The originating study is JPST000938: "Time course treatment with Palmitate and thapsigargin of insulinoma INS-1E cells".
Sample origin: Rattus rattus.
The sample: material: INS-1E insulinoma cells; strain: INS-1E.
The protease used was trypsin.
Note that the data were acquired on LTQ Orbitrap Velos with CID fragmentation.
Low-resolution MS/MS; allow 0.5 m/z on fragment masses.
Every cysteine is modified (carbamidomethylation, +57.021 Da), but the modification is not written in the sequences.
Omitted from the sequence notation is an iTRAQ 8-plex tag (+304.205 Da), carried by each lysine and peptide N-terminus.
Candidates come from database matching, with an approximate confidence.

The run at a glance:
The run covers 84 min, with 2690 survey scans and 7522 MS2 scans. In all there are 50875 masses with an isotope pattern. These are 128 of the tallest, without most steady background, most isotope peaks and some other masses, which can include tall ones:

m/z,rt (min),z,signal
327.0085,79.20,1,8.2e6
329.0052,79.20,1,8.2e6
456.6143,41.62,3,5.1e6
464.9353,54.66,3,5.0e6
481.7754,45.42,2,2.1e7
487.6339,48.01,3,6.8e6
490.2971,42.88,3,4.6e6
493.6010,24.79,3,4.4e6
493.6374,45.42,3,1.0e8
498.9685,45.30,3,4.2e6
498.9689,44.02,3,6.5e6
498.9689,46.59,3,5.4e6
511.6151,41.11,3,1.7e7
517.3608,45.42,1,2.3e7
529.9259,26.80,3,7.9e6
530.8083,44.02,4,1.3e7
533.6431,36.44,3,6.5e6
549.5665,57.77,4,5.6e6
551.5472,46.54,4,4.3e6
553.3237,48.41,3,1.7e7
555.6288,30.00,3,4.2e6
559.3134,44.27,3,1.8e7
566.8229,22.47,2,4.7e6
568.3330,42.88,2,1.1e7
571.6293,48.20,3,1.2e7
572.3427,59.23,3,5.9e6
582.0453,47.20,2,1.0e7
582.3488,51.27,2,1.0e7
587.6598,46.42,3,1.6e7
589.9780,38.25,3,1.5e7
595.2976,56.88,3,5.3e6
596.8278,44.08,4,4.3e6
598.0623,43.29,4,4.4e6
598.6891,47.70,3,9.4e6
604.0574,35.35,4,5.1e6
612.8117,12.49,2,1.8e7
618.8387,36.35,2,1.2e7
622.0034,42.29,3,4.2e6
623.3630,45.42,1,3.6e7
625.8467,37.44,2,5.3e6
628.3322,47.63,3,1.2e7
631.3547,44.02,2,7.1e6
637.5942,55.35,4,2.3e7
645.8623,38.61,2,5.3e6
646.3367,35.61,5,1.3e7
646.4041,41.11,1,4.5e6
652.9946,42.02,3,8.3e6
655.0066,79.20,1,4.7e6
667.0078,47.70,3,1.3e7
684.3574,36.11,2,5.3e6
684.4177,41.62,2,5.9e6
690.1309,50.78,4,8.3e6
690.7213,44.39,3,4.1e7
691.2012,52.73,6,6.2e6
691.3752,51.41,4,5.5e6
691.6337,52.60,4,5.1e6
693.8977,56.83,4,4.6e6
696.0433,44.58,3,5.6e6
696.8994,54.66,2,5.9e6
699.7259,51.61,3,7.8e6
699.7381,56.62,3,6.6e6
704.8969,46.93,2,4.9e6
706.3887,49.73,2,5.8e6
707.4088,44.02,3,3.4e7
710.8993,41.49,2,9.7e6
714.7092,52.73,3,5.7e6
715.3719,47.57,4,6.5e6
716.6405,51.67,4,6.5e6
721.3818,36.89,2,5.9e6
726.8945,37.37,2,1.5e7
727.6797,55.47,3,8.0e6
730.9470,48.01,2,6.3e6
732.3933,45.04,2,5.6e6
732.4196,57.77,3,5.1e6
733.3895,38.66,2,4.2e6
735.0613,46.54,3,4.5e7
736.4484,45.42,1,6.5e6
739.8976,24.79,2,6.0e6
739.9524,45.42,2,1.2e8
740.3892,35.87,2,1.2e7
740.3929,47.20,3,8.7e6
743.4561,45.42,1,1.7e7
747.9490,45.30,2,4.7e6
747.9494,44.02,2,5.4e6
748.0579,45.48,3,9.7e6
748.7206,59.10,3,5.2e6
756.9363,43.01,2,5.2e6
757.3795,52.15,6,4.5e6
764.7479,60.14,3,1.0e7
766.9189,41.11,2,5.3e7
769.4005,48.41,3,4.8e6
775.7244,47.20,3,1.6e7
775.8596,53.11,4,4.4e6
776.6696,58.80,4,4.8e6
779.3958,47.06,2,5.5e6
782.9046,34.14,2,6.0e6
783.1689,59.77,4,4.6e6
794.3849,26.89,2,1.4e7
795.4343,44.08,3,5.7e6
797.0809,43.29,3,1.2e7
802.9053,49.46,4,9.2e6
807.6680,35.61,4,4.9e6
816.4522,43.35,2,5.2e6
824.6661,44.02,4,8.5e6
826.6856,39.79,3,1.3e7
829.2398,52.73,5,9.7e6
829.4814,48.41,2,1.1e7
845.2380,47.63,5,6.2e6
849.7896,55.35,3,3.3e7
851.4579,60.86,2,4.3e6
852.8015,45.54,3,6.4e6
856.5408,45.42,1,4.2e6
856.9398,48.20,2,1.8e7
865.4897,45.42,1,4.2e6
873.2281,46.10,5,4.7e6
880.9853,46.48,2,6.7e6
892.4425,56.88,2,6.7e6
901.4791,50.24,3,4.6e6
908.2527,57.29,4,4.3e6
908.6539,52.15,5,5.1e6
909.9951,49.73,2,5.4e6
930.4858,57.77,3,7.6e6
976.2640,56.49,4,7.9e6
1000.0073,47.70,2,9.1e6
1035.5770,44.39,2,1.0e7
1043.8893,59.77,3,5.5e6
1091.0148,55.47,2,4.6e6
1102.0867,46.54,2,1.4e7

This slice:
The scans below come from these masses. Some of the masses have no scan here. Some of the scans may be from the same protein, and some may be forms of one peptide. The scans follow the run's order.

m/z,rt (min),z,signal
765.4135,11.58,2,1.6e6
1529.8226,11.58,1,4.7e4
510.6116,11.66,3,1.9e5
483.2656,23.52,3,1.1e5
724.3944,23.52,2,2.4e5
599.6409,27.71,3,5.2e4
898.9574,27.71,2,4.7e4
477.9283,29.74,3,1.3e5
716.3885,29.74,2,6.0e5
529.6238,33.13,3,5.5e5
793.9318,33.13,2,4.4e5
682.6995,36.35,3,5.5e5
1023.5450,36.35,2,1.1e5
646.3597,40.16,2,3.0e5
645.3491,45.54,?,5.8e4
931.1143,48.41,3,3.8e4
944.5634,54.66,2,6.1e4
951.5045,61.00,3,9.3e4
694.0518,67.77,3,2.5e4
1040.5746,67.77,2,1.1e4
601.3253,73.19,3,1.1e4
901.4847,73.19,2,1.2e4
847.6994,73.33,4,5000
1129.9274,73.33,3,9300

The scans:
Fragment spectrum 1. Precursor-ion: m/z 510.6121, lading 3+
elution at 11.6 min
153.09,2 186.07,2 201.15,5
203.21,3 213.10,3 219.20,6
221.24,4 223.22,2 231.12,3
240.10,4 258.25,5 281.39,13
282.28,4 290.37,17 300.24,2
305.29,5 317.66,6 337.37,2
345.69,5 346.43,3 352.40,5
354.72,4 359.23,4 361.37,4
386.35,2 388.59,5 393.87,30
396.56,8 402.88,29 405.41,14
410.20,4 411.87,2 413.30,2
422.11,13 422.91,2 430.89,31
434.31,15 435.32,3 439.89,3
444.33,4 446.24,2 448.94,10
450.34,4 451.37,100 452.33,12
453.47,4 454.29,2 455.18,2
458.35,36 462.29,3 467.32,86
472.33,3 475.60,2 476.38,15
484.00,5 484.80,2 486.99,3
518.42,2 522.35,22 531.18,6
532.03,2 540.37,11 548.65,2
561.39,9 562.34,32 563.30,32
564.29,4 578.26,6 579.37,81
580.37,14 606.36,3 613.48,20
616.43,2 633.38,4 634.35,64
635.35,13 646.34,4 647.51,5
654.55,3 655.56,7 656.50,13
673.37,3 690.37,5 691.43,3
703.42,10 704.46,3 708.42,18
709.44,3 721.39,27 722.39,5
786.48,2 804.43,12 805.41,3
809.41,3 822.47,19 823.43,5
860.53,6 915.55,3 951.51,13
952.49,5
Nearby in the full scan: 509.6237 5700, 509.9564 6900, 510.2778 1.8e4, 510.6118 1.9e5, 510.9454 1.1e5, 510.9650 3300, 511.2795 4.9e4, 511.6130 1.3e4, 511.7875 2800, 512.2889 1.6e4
Assigned peaks:
mz,ion
290.37,y2++
402.88,b5-H2O++
405.41,y4++
434.31,b1
435.32,b1 isotope
448.94,y5++
451.37,y1
452.33,y1 isotope
467.32,b6-H2O++
476.38,b6++
561.39,y2-H2O
562.34,y2-NH3
579.37,y2
580.37,y2 isotope
606.36,a3
634.35,b3
635.35,b3 isotope
703.42,b4-H2O
704.46,b4-H2O isotope
708.42,y3
709.44,y3 isotope
721.39,b4
722.39,b4 isotope
804.43,b5-H2O
805.41,b5-H2O isotope
809.41,y4
822.47,b5
823.43,b5 isotope
951.51,b6
952.49,b6 isotope
Proposed peptide: EEASTEQK
Est. probability: 0.99
Other contenders: none
From: Solute carrier family 2, facilitated glucose transporter member 2 (Slc2a2, Q68FZ1, Rattus norvegicus)

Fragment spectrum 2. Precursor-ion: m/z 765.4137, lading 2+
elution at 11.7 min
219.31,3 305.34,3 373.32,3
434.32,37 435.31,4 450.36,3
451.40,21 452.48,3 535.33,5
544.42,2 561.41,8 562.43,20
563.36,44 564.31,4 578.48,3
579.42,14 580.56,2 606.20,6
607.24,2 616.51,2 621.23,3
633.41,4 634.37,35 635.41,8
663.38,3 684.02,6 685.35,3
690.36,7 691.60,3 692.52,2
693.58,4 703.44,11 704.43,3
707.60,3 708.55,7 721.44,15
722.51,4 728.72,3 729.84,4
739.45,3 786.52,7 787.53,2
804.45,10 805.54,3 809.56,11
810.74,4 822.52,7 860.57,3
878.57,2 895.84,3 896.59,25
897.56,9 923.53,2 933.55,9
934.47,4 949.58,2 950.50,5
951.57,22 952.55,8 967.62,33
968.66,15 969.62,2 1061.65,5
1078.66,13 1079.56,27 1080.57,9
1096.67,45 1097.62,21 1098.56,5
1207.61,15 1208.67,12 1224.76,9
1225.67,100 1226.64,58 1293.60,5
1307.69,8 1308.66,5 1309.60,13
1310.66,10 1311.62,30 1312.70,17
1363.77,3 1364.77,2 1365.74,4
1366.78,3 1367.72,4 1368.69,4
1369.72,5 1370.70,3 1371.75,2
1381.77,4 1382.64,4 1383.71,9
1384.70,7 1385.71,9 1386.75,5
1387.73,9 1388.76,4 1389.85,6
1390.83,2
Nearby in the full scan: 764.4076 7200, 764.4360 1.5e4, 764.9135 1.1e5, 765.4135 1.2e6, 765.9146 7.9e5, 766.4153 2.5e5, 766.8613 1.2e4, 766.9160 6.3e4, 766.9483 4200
The same neutral mass as scan 1, in a different charge state and at about the same time. Shared peaks include scan 1's b3, b4, b5, b6, y1, y2, y3 and y4.
Assigned peaks:
mz,ion
434.32,b1
435.31,b1 isotope
451.40,y1
452.48,y1 isotope
535.33,a2
561.41,y2-H2O
562.43,y2-NH3
563.36,b2
564.31,b2 isotope
579.42,y2
580.56,y2 isotope
616.51,b3-H2O
634.37,b3
635.41,b3 isotope
703.44,b4-H2O
704.43,b4-H2O isotope
708.55,y3
721.44,b4
722.51,b4 isotope
804.45,b5-H2O
805.54,b5-H2O isotope
809.56,y4
810.74,y4 isotope
822.52,b5
878.57,y5-H2O
896.59,y5
897.56,y5 isotope
923.53,a6
933.55,b6-H2O
934.47,b6-H2O isotope
949.58,y6-H2O
951.57,b6
952.55,b6 isotope
967.62,y6
968.66,y6 isotope
1061.65,b7-H2O
1078.66,y7-H2O
1079.56,b7
1080.57,b7 isotope
1096.67,y7
1097.62,y7 isotope
Proposed peptide: EEASTEQK
Est. probability: 0.99
Other contenders: none
From: Solute carrier family 2, facilitated glucose transporter member 2 (Slc2a2, Q68FZ1, Rattus norvegicus)

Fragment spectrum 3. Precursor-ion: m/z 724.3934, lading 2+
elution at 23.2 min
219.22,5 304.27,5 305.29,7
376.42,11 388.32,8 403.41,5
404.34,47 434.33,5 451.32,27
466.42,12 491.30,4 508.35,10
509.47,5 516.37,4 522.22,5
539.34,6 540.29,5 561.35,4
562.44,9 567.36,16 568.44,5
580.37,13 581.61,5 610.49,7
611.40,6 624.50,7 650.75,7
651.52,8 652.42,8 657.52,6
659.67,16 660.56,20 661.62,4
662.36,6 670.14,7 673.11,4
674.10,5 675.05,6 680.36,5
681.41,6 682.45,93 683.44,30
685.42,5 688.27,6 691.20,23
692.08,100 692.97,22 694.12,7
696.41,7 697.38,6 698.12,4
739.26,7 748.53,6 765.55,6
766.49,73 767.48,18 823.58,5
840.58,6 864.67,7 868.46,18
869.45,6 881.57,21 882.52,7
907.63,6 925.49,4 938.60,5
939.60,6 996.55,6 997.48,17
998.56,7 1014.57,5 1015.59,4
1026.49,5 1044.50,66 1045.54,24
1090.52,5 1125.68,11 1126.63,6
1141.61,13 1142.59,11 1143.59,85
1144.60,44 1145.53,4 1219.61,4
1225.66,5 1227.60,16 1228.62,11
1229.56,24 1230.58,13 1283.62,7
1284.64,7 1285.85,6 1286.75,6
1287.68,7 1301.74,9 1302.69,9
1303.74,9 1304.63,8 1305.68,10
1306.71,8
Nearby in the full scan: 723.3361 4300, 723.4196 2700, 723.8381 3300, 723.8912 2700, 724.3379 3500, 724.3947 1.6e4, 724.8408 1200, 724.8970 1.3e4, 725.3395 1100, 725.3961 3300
Assigned peaks:
mz,ion
376.42,a1
404.34,b1
434.33,y1-NH3
451.32,y1
539.34,a2
562.44,y2-H2O
567.36,b2
568.44,b2 isotope
580.37,y2
682.45,b3
683.44,b3 isotope
748.53,y4-H2O
766.49,y4
767.48,y4 isotope
868.46,b5
869.45,b5 isotope
881.57,y5
882.52,y5 isotope
997.48,b6
998.56,b6 isotope
1026.49,y6-H2O
1044.50,y6
1045.54,y6 isotope
Proposed peptide: VYDGEEK
Est. probability: 0.98
Other contenders: none
From: Vacuolar protein-sorting-associated protein 36 (Vps36, P0C0A2, Rattus norvegicus)

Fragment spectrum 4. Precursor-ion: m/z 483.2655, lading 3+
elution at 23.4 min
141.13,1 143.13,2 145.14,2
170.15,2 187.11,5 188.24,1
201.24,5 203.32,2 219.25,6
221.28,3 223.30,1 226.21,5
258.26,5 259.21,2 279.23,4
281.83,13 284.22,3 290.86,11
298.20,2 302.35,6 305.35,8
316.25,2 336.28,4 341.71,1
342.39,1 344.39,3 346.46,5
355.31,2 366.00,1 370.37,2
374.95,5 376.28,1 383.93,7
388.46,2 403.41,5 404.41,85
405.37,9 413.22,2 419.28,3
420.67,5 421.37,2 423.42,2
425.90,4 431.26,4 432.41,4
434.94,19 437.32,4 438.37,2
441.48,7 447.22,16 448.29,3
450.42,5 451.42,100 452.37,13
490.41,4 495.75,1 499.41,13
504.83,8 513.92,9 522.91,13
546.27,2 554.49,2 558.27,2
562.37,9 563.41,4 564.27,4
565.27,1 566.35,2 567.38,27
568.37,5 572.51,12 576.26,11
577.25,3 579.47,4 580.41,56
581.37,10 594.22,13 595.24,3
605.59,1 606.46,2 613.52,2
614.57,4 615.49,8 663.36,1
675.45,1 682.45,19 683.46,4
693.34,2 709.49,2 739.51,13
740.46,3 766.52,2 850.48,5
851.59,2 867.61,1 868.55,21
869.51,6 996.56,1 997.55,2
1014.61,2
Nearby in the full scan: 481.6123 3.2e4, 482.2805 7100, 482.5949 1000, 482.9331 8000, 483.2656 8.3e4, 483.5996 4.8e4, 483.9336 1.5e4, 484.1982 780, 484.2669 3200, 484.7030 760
The same neutral mass as scan 3, at another charge and at about the same time. Recurring here: that scan's b1, b2, b3, b5, b6, y1, y2 and y4.
Assigned peaks:
mz,ion
290.86,y2++
370.37,b4++
383.93,y4++
404.41,b1
405.37,b1 isotope
434.94,b5++
441.48,y5++
451.42,y1
452.37,y1 isotope
499.41,b6++
513.92,y6-H2O++
522.91,y6++
562.37,y2-H2O
567.38,b2
568.37,b2 isotope
580.41,y2
581.37,y2 isotope
682.45,b3
683.46,b3 isotope
709.49,y3
739.51,b4
740.46,b4 isotope
766.52,y4
850.48,b5-H2O
851.59,b5-H2O isotope
868.55,b5
869.51,b5 isotope
997.55,b6
Proposed peptide: VYDGEEK
Est. probability: 0.99
Other contenders: none
From: Vacuolar protein-sorting-associated protein 36 (Vps36, P0C0A2, Rattus norvegicus)

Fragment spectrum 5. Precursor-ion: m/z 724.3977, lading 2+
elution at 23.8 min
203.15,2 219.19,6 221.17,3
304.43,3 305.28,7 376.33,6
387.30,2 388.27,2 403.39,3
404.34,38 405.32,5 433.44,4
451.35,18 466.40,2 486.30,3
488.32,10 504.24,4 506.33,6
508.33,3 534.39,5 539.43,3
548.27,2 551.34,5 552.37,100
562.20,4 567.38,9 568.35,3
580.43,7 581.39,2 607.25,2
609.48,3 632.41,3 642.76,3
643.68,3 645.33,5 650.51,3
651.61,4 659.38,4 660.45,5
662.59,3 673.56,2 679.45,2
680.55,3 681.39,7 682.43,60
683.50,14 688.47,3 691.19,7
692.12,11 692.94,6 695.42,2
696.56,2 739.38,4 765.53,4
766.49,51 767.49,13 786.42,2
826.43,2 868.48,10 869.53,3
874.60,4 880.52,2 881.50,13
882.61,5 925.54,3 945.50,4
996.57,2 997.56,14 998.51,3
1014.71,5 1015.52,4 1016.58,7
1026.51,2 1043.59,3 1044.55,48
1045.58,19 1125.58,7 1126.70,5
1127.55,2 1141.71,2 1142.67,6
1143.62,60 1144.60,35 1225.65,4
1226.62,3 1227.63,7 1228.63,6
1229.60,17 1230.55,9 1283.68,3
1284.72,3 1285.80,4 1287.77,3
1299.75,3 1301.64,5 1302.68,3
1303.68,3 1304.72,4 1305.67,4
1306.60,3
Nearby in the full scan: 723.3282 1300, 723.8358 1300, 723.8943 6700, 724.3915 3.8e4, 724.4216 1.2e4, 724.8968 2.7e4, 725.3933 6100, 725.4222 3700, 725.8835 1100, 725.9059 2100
The same neutral mass as scan 4, in a different charge state and at about the same time. The peaks in common include scan 4's b2, b3, b4, b5, b6, y1, y2 and y4.
Assigned peaks:
mz,ion
376.33,a1
404.34,b1
405.32,b1 isotope
451.35,y1
539.43,a2
567.38,b2
568.35,b2 isotope
580.43,y2
581.39,y2 isotope
682.43,b3
683.50,b3 isotope
739.38,b4
766.49,y4
767.49,y4 isotope
868.48,b5
869.53,b5 isotope
881.50,y5
882.61,y5 isotope
997.56,b6
998.51,b6 isotope
1026.51,y6-H2O
1044.55,y6
1045.58,y6 isotope
Proposed peptide: VYDGEEK
Est. probability: 0.98
Other contenders: none
From: Vacuolar protein-sorting-associated protein 36 (Vps36, P0C0A2, Rattus norvegicus)

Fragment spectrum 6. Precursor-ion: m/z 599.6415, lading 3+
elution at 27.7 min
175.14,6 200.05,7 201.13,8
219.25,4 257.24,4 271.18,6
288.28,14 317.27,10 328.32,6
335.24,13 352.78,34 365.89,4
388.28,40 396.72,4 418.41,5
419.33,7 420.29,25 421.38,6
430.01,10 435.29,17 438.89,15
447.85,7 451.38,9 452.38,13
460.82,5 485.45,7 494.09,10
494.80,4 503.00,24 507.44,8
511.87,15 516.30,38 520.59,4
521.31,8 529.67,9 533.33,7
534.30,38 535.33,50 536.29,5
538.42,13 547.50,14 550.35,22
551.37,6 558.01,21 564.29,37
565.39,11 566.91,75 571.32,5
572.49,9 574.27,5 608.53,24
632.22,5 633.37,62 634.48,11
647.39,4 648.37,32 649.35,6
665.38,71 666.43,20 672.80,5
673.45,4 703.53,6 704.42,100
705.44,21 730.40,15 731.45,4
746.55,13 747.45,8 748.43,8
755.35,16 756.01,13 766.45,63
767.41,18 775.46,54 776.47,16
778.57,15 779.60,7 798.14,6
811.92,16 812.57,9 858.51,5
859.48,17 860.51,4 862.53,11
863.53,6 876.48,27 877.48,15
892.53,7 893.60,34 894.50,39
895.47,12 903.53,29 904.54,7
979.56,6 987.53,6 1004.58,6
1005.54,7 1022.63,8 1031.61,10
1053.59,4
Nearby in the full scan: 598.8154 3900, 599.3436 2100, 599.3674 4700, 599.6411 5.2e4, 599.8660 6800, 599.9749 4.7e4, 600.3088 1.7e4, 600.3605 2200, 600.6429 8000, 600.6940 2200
Assigned peaks:
mz,ion
175.14,y1
271.18,y2-NH3
288.28,y2
388.28,b5++
419.33,b1
435.29,y3
438.89,y7-H2O++
447.85,y7++
452.38,b6++
507.44,b7-H2O++
511.87,y8++
516.30,b7++ or b2-H2O
534.30,b2
538.42,y9-H2O++
547.50,y9++
558.01,b8-H2O++
564.29,y4
565.39,y4 isotope
566.91,b8++
608.53,b9-H2O++
633.37,b3
634.48,b3 isotope
647.39,y5-H2O
648.37,y5-NH3
649.35,y5-NH3 isotope
665.38,y5
666.43,y5 isotope
704.42,b4
705.44,b4 isotope
746.55,b11-H2O++
748.43,y6-H2O
755.35,b11++
766.45,y6
767.41,y6 isotope
775.46,b5
776.47,b5 isotope
811.92,b12++
876.48,y7-H2O
877.48,y7-H2O isotope
894.50,y7
895.47,y7 isotope
903.53,b6
904.54,b6 isotope
1005.54,y8-NH3
1022.63,y8
1031.61,b7
Proposed peptide: NDVAAQQTTEM[Oxidation]LR
Est. probability: 0.99
Other contenders: none
From: RanBP-type and C3HC4-type zinc finger-containing protein 1 (Rbck1, Q62921, Rattus norvegicus)

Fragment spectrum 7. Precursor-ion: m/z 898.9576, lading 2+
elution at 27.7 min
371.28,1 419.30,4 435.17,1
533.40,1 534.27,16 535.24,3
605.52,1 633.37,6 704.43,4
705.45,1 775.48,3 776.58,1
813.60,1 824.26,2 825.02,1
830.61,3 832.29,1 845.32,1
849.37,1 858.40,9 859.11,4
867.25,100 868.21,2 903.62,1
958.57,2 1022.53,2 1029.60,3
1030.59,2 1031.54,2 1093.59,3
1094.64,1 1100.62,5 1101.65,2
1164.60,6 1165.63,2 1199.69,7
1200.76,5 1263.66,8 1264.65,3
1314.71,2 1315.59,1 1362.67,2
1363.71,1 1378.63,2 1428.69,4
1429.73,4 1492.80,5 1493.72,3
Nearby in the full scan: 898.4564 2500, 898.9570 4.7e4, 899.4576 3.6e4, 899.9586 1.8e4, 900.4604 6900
The same neutral mass as scan 6, in a different charge state and at about the same time. The peaks in common include scan 6's b1, b2, b3, b4, b5, b7 and y8.
Assigned peaks:
mz,ion
419.30,b1
534.27,b2
535.24,b2 isotope
633.37,b3
704.43,b4
705.45,b4 isotope
775.48,b5
776.58,b5 isotope
1022.53,y8
1031.54,b7
1093.59,y9
1094.64,y9 isotope
1164.60,y10
1165.63,y10 isotope
1263.66,y11
1264.65,y11 isotope
1362.67,b10
1363.71,b10 isotope
1378.63,y12
1492.80,b11-NH3
1493.72,b11-NH3 isotope
Proposed peptide: NDVAAQQTTEM[Oxidation]LR
Est. probability: 0.99
Other contenders: none
From: RanBP-type and C3HC4-type zinc finger-containing protein 1 (Rbck1, Q62921, Rattus norvegicus)

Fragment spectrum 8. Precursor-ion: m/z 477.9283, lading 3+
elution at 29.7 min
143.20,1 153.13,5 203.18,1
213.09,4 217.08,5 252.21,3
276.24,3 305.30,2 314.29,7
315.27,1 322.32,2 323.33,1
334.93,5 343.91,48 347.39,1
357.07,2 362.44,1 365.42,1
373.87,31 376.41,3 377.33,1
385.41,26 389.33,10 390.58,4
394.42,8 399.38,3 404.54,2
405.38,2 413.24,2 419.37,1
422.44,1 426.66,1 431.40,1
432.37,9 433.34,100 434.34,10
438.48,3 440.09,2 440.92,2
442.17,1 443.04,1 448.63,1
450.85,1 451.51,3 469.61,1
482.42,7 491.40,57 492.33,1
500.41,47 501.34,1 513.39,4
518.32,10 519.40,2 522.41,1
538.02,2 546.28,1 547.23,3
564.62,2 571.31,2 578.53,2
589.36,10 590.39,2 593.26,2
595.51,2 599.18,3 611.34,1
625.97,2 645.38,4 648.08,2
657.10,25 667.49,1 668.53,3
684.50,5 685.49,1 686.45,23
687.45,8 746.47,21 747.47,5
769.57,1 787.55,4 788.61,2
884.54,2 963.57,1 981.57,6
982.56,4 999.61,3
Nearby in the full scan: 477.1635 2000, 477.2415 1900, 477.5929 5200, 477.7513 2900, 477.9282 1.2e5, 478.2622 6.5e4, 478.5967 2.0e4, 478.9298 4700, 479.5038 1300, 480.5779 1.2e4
Assigned peaks:
mz,ion
276.24,y2
343.91,y6++
373.87,b4++
385.41,y7-H2O++
389.33,y3
394.42,y7++
405.38,a1
413.24,b5-H2O++
433.34,b1
434.34,b1 isotope
491.40,y9-H2O++
500.41,y9++
518.32,y4
519.40,y4 isotope
589.36,y5
590.39,y5 isotope
645.38,b3
657.10,b9++
686.45,y6
687.45,y6 isotope
746.47,b4
747.47,b4 isotope
787.55,y7
788.61,y7 isotope
884.54,y8-H2O
981.57,y9-H2O
999.61,y9
Proposed peptide: QPDTPAELRT
Est. probability: 0.99
Other contenders: none
From: Maleylacetoacetate isomerase (Gstz1, P57113, Rattus norvegicus)

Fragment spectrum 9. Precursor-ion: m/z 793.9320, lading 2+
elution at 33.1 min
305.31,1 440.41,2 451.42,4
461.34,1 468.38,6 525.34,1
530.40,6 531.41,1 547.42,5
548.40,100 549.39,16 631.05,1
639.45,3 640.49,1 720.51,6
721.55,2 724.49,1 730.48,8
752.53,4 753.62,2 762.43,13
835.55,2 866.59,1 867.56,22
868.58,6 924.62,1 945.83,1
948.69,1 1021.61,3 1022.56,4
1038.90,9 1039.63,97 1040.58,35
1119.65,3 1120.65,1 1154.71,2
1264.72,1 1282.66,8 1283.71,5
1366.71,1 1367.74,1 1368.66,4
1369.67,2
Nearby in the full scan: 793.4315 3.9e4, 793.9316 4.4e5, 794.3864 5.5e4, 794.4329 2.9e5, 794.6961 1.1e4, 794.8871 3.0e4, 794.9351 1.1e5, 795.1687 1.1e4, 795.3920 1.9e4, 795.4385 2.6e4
Assigned peaks:
mz,ion
440.41,a1
451.42,y1
468.38,b1
525.34,b2
530.40,y2-H2O
548.40,y2
549.39,y2 isotope
639.45,b3
640.49,b3 isotope
720.51,y4
721.55,y4 isotope
752.53,b4
753.62,b4 isotope
867.56,b5
868.58,b5 isotope
1021.61,b7-H2O
1022.56,b7-NH3
1039.63,b7
1040.58,b7 isotope
Proposed peptide: YGNLDGDPK
Est. probability: 0.99
Other contenders: none
From: Myotubularin related protein 7 (Mtmr7, A0A8I6GGY0, Rattus norvegicus)

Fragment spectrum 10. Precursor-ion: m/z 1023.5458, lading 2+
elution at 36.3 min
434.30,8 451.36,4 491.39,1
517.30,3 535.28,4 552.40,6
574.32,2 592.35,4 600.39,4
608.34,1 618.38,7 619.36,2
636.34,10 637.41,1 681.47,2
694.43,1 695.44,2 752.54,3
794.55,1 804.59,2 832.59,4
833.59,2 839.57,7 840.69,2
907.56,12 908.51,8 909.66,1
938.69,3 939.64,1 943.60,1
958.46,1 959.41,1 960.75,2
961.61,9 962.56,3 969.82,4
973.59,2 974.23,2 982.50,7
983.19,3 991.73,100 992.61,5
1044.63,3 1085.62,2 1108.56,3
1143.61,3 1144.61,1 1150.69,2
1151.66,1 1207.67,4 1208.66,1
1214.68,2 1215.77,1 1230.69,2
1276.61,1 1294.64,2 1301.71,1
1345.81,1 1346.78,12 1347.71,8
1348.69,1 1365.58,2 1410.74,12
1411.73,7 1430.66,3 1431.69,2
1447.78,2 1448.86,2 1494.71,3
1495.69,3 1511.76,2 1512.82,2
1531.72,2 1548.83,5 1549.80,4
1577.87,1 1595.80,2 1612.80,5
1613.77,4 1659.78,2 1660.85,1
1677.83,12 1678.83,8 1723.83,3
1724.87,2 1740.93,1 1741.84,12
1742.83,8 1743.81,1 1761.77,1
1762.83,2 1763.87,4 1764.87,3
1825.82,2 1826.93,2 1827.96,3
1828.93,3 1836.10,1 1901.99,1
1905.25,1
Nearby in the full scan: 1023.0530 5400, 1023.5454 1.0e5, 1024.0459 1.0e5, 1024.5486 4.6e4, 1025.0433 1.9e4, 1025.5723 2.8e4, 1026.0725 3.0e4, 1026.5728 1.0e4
Assigned peaks:
mz,ion
451.36,y1
517.30,b2-H2O
552.40,y2
618.38,b3-H2O
619.36,b3-H2O isotope
636.34,b3
637.41,b3 isotope
681.47,y3
752.54,y4
804.59,a5
832.59,b5
833.59,b5 isotope
839.57,y5
840.69,y5 isotope
938.69,y6
939.64,y6 isotope
961.61,b6
962.56,b6 isotope
1108.56,b7
1207.67,b8
1208.66,b8 isotope
1214.68,y8
1215.77,y8 isotope
1294.64,b9
1410.74,y10
1411.73,y10 isotope
1612.80,y12
1613.77,y12 isotope
Proposed peptide: ETTPVEM[Oxidation]VSAETK
Est. probability: 0.99
Other contenders: none
From: Centrosomal protein 170B (Cep170b, D4A1G8, Rattus norvegicus)

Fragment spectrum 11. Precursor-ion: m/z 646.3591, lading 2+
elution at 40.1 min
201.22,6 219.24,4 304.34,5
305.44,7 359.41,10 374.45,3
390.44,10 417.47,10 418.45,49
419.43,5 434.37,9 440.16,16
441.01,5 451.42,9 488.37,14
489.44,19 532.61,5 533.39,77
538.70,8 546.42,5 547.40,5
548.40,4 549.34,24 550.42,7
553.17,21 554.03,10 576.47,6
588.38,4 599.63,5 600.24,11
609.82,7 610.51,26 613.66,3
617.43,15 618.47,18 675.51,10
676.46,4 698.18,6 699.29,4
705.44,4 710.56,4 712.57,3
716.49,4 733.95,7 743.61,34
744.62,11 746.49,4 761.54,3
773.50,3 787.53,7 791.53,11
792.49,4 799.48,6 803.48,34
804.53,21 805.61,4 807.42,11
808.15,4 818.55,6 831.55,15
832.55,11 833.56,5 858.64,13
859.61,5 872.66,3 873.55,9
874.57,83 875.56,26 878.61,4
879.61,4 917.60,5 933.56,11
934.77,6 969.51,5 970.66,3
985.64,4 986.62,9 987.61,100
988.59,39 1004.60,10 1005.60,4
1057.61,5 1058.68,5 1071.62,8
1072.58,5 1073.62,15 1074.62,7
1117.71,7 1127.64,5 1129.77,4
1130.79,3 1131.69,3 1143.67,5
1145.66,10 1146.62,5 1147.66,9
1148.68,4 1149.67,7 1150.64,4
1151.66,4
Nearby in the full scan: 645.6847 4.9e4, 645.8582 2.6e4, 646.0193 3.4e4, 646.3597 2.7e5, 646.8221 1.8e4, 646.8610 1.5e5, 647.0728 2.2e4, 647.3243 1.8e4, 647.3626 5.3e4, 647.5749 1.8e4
Assigned peaks:
mz,ion
359.41,y3
390.44,a1
418.45,b1
419.43,b1 isotope
488.37,y4
489.44,b2
546.42,b3
617.43,y5
675.51,b4
676.46,b4 isotope
746.49,y6
803.48,y7
874.57,y8
875.56,y8 isotope
933.56,b6
986.62,b7-H2O
1004.60,b7
1005.60,b7 isotope
1117.71,b8
Proposed peptide: LAGEEEALR
Est. probability: 0.99
Other contenders: none
From: RanBP-type and C3HC4-type zinc finger-containing protein 1 (Rbck1, Q62921, Rattus norvegicus)

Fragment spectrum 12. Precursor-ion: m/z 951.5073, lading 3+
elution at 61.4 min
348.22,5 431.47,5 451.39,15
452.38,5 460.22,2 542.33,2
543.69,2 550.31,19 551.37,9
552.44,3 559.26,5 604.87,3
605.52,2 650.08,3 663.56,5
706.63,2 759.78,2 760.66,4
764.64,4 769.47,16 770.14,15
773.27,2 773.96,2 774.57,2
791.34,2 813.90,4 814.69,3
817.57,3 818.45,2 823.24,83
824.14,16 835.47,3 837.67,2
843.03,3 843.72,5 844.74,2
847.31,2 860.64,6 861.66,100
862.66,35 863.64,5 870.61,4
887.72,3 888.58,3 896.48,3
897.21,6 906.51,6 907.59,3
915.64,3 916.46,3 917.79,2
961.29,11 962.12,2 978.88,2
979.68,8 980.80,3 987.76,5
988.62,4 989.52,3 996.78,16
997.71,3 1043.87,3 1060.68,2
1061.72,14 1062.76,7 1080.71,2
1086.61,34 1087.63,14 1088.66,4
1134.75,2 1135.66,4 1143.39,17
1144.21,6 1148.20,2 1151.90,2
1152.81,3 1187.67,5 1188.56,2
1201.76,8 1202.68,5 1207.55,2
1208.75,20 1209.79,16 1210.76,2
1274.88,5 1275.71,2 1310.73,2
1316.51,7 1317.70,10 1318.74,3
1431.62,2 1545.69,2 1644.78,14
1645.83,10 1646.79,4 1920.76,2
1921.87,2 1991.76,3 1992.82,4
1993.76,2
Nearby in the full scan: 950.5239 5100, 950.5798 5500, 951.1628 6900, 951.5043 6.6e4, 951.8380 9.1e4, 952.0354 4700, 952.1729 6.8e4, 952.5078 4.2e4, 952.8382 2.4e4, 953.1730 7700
Assigned peaks: no assignments
Proposed peptide: no reliable match

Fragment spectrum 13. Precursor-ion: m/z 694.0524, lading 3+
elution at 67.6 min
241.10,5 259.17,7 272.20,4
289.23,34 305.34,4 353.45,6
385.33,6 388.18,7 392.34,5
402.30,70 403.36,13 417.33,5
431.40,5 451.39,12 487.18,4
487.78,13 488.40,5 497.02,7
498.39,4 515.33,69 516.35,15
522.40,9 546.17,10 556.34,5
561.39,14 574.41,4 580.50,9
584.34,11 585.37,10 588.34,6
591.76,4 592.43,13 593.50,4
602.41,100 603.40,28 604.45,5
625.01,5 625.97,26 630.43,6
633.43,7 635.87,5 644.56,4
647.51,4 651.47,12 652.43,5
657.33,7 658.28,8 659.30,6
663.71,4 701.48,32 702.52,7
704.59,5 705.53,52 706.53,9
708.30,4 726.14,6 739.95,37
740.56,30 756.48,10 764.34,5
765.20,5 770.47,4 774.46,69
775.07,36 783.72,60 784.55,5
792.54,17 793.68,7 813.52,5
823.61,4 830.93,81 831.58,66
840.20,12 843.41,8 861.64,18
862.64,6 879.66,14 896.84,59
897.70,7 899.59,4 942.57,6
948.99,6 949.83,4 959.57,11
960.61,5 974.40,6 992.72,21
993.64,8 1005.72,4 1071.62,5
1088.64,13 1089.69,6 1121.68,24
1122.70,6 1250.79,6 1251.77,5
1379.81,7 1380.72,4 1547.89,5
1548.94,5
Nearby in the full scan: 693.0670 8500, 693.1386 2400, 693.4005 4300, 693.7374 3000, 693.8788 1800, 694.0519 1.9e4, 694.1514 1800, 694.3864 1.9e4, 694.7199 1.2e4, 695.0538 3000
Assigned peaks:
mz,ion
272.20,y2-NH3
289.23,y2
392.34,b1
402.30,y3
403.36,y3 isotope
451.39,a2
498.39,y4-NH3
515.33,y4
516.35,y4 isotope
561.39,b8++
574.41,b3-H2O
584.34,y5-H2O
592.43,b3
593.50,b3 isotope
602.41,y5
603.40,y5 isotope
625.97,b9++
701.48,y6
702.52,y6 isotope
705.53,b4
706.53,b4 isotope
739.95,b11++
774.46,b12-H2O++ or b5-H2O
783.72,b12++
792.54,b5
793.68,b5 isotope
813.52,y7-NH3
830.93,b13-H2O++
840.20,b13++
861.64,b6-H2O
862.64,b6-H2O isotope
879.66,b6
896.84,b14++
942.57,y8-NH3
959.57,y8
960.61,y8 isotope
992.72,b7
993.64,b7 isotope
1071.62,y9-NH3
1088.64,y9
1089.69,y9 isotope
1121.68,b8
1122.70,b8 isotope
1250.79,b9
1251.77,b9 isotope
1379.81,b10
1380.72,b10 isotope
1547.89,b12-H2O
1548.94,b12-H2O isotope
Proposed peptide: SSLISSLEEEVSILNR
Est. probability: 0.99
Other contenders: none
From: Nuclear mitotic apparatus protein 1 (Numa1, F1LW91, Rattus norvegicus)

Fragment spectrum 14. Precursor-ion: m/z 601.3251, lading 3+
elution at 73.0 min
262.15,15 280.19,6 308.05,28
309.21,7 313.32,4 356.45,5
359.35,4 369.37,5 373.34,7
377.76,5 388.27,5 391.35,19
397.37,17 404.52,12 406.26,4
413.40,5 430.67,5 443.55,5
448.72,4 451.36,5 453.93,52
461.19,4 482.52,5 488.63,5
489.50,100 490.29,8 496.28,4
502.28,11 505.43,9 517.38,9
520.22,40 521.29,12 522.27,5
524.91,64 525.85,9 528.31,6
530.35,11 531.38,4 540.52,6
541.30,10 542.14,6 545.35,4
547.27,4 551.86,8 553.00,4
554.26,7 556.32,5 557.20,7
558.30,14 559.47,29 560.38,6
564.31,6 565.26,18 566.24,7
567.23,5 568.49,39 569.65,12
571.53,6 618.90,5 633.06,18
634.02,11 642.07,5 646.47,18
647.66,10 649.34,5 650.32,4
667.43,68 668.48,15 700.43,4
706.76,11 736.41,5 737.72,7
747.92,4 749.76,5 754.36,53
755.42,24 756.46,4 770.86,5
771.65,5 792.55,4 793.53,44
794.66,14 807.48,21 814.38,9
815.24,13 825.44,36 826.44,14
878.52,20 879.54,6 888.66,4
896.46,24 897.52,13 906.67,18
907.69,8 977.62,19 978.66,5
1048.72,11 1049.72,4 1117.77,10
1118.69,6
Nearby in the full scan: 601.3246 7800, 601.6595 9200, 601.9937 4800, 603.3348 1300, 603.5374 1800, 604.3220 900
Assigned peaks:
mz,ion
262.15,y2
377.76,y6++
391.35,y3
413.40,y7++
448.72,y8++
453.93,b5++
489.50,b6++ or a2
502.28,y4-H2O
505.43,y9++
517.38,b2
520.22,y4
521.29,y4 isotope
524.91,b7++
559.47,b8-H2O++
568.49,b8++
633.06,b9-H2O++
646.47,b3
647.66,b3 isotope
649.34,y5-H2O
667.43,y5
668.48,y5 isotope
706.76,b10++
754.36,y6
755.42,y6 isotope
793.53,b4
794.66,b4 isotope
814.38,b12++
825.44,y7
826.44,y7 isotope
896.46,y8
897.52,y8 isotope
906.67,b5
907.69,b5 isotope
977.62,b6
978.66,b6 isotope
1048.72,b7
1049.72,b7 isotope
Proposed peptide: VLEFLAASFEESR
Est. probability: 0.99
Other contenders: none
From: Periodic tryptophan protein 2 homolog (Pwp2, D3ZV54, Rattus norvegicus)

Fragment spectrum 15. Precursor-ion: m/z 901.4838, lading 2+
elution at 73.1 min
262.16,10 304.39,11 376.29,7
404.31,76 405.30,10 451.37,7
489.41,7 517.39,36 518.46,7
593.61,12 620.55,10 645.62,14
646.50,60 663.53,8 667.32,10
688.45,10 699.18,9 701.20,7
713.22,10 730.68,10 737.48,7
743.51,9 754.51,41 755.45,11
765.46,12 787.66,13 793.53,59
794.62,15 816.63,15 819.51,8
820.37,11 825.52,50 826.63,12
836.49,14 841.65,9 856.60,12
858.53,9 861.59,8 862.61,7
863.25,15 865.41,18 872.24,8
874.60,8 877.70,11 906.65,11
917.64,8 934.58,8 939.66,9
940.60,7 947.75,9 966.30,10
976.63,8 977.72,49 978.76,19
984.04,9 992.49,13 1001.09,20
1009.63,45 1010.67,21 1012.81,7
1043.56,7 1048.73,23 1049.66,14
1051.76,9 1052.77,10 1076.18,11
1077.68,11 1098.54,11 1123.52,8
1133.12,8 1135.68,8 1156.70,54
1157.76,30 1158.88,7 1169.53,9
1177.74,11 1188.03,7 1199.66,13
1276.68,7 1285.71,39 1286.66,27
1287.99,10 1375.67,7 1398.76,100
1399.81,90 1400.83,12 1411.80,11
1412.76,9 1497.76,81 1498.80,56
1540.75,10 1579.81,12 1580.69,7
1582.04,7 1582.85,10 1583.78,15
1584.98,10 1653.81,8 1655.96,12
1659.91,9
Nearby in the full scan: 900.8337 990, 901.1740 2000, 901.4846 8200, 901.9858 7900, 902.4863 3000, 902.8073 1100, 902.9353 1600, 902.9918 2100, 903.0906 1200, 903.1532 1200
Same neutral mass as scan 14, in a different charge state and at about the same time. The peaks in common include that scan's b4, b5, b6, b7, y2, y5, y6 and y7.
Assigned peaks:
mz,ion
262.16,y2
376.29,a1
404.31,b1
405.30,b1 isotope
489.41,a2
517.39,b2
518.46,b2 isotope
646.50,b3
667.32,y5
737.48,y6-NH3
754.51,y6
755.45,y6 isotope
793.53,b4
794.62,b4 isotope
825.52,y7
826.63,y7 isotope
906.65,b5
977.72,b6
978.76,b6 isotope
1009.63,y9
1010.67,y9 isotope
1048.73,b7
1049.66,b7 isotope
1135.68,b8
1156.70,y10
1157.76,y10 isotope
1285.71,y11
1286.66,y11 isotope
1398.76,y12
1399.81,y12 isotope
1411.80,b10
1412.76,b10 isotope
Proposed peptide: VLEFLAASFEESR
Est. probability: 0.99
Other contenders: none
From: Periodic tryptophan protein 2 homolog (Pwp2, D3ZV54, Rattus norvegicus)

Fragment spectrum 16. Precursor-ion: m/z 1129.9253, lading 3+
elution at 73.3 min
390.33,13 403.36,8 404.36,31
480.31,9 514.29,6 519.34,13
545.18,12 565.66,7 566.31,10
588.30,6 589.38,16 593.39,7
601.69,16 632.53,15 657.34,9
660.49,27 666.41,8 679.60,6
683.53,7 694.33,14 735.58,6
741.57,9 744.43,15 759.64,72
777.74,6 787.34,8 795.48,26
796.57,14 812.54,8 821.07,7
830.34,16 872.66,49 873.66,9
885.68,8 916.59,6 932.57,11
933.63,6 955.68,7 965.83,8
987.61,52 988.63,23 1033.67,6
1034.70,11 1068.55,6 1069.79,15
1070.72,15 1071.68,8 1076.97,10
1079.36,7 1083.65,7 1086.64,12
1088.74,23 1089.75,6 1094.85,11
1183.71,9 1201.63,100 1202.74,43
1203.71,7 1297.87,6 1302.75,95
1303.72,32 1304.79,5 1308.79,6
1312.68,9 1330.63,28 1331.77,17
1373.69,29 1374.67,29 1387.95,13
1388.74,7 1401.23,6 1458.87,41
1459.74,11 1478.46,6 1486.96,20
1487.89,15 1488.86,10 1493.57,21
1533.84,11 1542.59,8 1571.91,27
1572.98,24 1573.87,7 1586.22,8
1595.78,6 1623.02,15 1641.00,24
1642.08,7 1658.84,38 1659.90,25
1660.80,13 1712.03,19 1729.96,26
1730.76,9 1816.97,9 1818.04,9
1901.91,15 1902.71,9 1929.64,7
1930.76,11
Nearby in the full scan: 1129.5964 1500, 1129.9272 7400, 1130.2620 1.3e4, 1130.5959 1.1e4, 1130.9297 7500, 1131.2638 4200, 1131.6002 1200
Assigned peaks:
mz,ion
390.33,y4
404.36,b1
519.34,y5
589.38,b3
632.53,y6 or a4
660.49,b4
741.57,b5-H2O
759.64,b5
795.48,y7
796.57,y7 isotope
830.34,y16++ or b14++
872.66,b6
873.66,b6 isotope
932.57,y8
933.63,y8 isotope
965.83,y19++
987.61,b7
988.63,b7 isotope
1033.67,y9
1034.70,b19-H2O++
1070.72,b8-H2O
1088.74,b8
1089.75,b8 isotope
1183.71,b9-H2O or y11-H2O
1201.63,y11
1202.74,y11 isotope
1302.75,y12
1303.72,y12 isotope
1373.69,y13
1374.67,y13 isotope
1387.95,b11
1458.87,b12
1459.74,b12 isotope
1486.96,y14
1487.89,y14 isotope
1571.91,b13
1572.98,b13 isotope
1641.00,b14-H2O
1642.08,b14-H2O isotope
1658.84,y16
1659.90,y16 isotope
1712.03,b15-H2O
1729.96,y17 or b15
1816.97,y18
1818.04,y18 isotope
Proposed peptide: VGQAVLDTLEGALSAGDLATAPTHYLEAGSR
Est. probability: 0.99
Other contenders: none
From: Tubulin polyglutamylase complex subunit 1 (Tpgs1, D4A463, Rattus norvegicus)

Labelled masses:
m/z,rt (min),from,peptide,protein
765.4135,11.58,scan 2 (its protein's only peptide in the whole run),EEASTEQK,Slc2a2 (rests on one peptide)
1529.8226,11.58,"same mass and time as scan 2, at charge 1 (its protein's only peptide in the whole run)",EEASTEQK,Slc2a2 (rests on one peptide)
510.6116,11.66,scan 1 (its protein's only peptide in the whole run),EEASTEQK,Slc2a2 (rests on one peptide)
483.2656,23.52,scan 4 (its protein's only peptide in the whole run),VYDGEEK,Vps36 (rests on one peptide)
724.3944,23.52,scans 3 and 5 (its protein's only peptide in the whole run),VYDGEEK,Vps36 (rests on one peptide)
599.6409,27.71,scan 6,NDVAAQQTTEM[Oxidation]LR,Rbck1
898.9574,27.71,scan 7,NDVAAQQTTEM[Oxidation]LR,Rbck1
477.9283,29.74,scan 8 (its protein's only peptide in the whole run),QPDTPAELRT,Gstz1 (rests on one peptide)
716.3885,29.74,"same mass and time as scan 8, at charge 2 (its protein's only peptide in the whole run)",QPDTPAELRT,Gstz1 (rests on one peptide)
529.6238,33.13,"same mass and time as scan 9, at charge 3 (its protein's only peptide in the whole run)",YGNLDGDPK,Mtmr7 (rests on one peptide)
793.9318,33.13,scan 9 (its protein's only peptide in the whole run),YGNLDGDPK,Mtmr7 (rests on one peptide)
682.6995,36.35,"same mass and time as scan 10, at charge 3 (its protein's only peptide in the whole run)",ETTPVEM[Oxidation]VSAETK,Cep170b (rests on one peptide)
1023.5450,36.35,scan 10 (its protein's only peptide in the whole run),ETTPVEM[Oxidation]VSAETK,Cep170b (rests on one peptide)
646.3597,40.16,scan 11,LAGEEEALR,Rbck1
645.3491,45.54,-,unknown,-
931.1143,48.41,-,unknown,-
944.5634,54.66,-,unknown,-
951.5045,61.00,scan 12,unknown,-
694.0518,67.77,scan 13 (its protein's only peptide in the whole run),SSLISSLEEEVSILNR,Numa1 (rests on one peptide)
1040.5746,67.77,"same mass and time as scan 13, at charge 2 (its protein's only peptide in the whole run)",SSLISSLEEEVSILNR,Numa1 (rests on one peptide)
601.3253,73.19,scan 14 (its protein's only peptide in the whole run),VLEFLAASFEESR,Pwp2 (rests on one peptide)
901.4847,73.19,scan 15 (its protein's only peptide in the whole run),VLEFLAASFEESR,Pwp2 (rests on one peptide)
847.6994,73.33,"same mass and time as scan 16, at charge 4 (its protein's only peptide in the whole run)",VGQAVLDTLEGALSAGDLATAPTHYLEAGSR,Tpgs1 (rests on one peptide)
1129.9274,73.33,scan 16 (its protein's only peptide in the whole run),VGQAVLDTLEGALSAGDLATAPTHYLEAGSR,Tpgs1 (rests on one peptide)

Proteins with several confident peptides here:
- Scans 6, 7 and 11: 2 peptides of RanBP-type and C3HC4-type zinc finger-containing protein 1 (Rbck1, Q62921, Rattus norvegicus). These scans cover residues 238-246 and 422-434 of its 508 residues.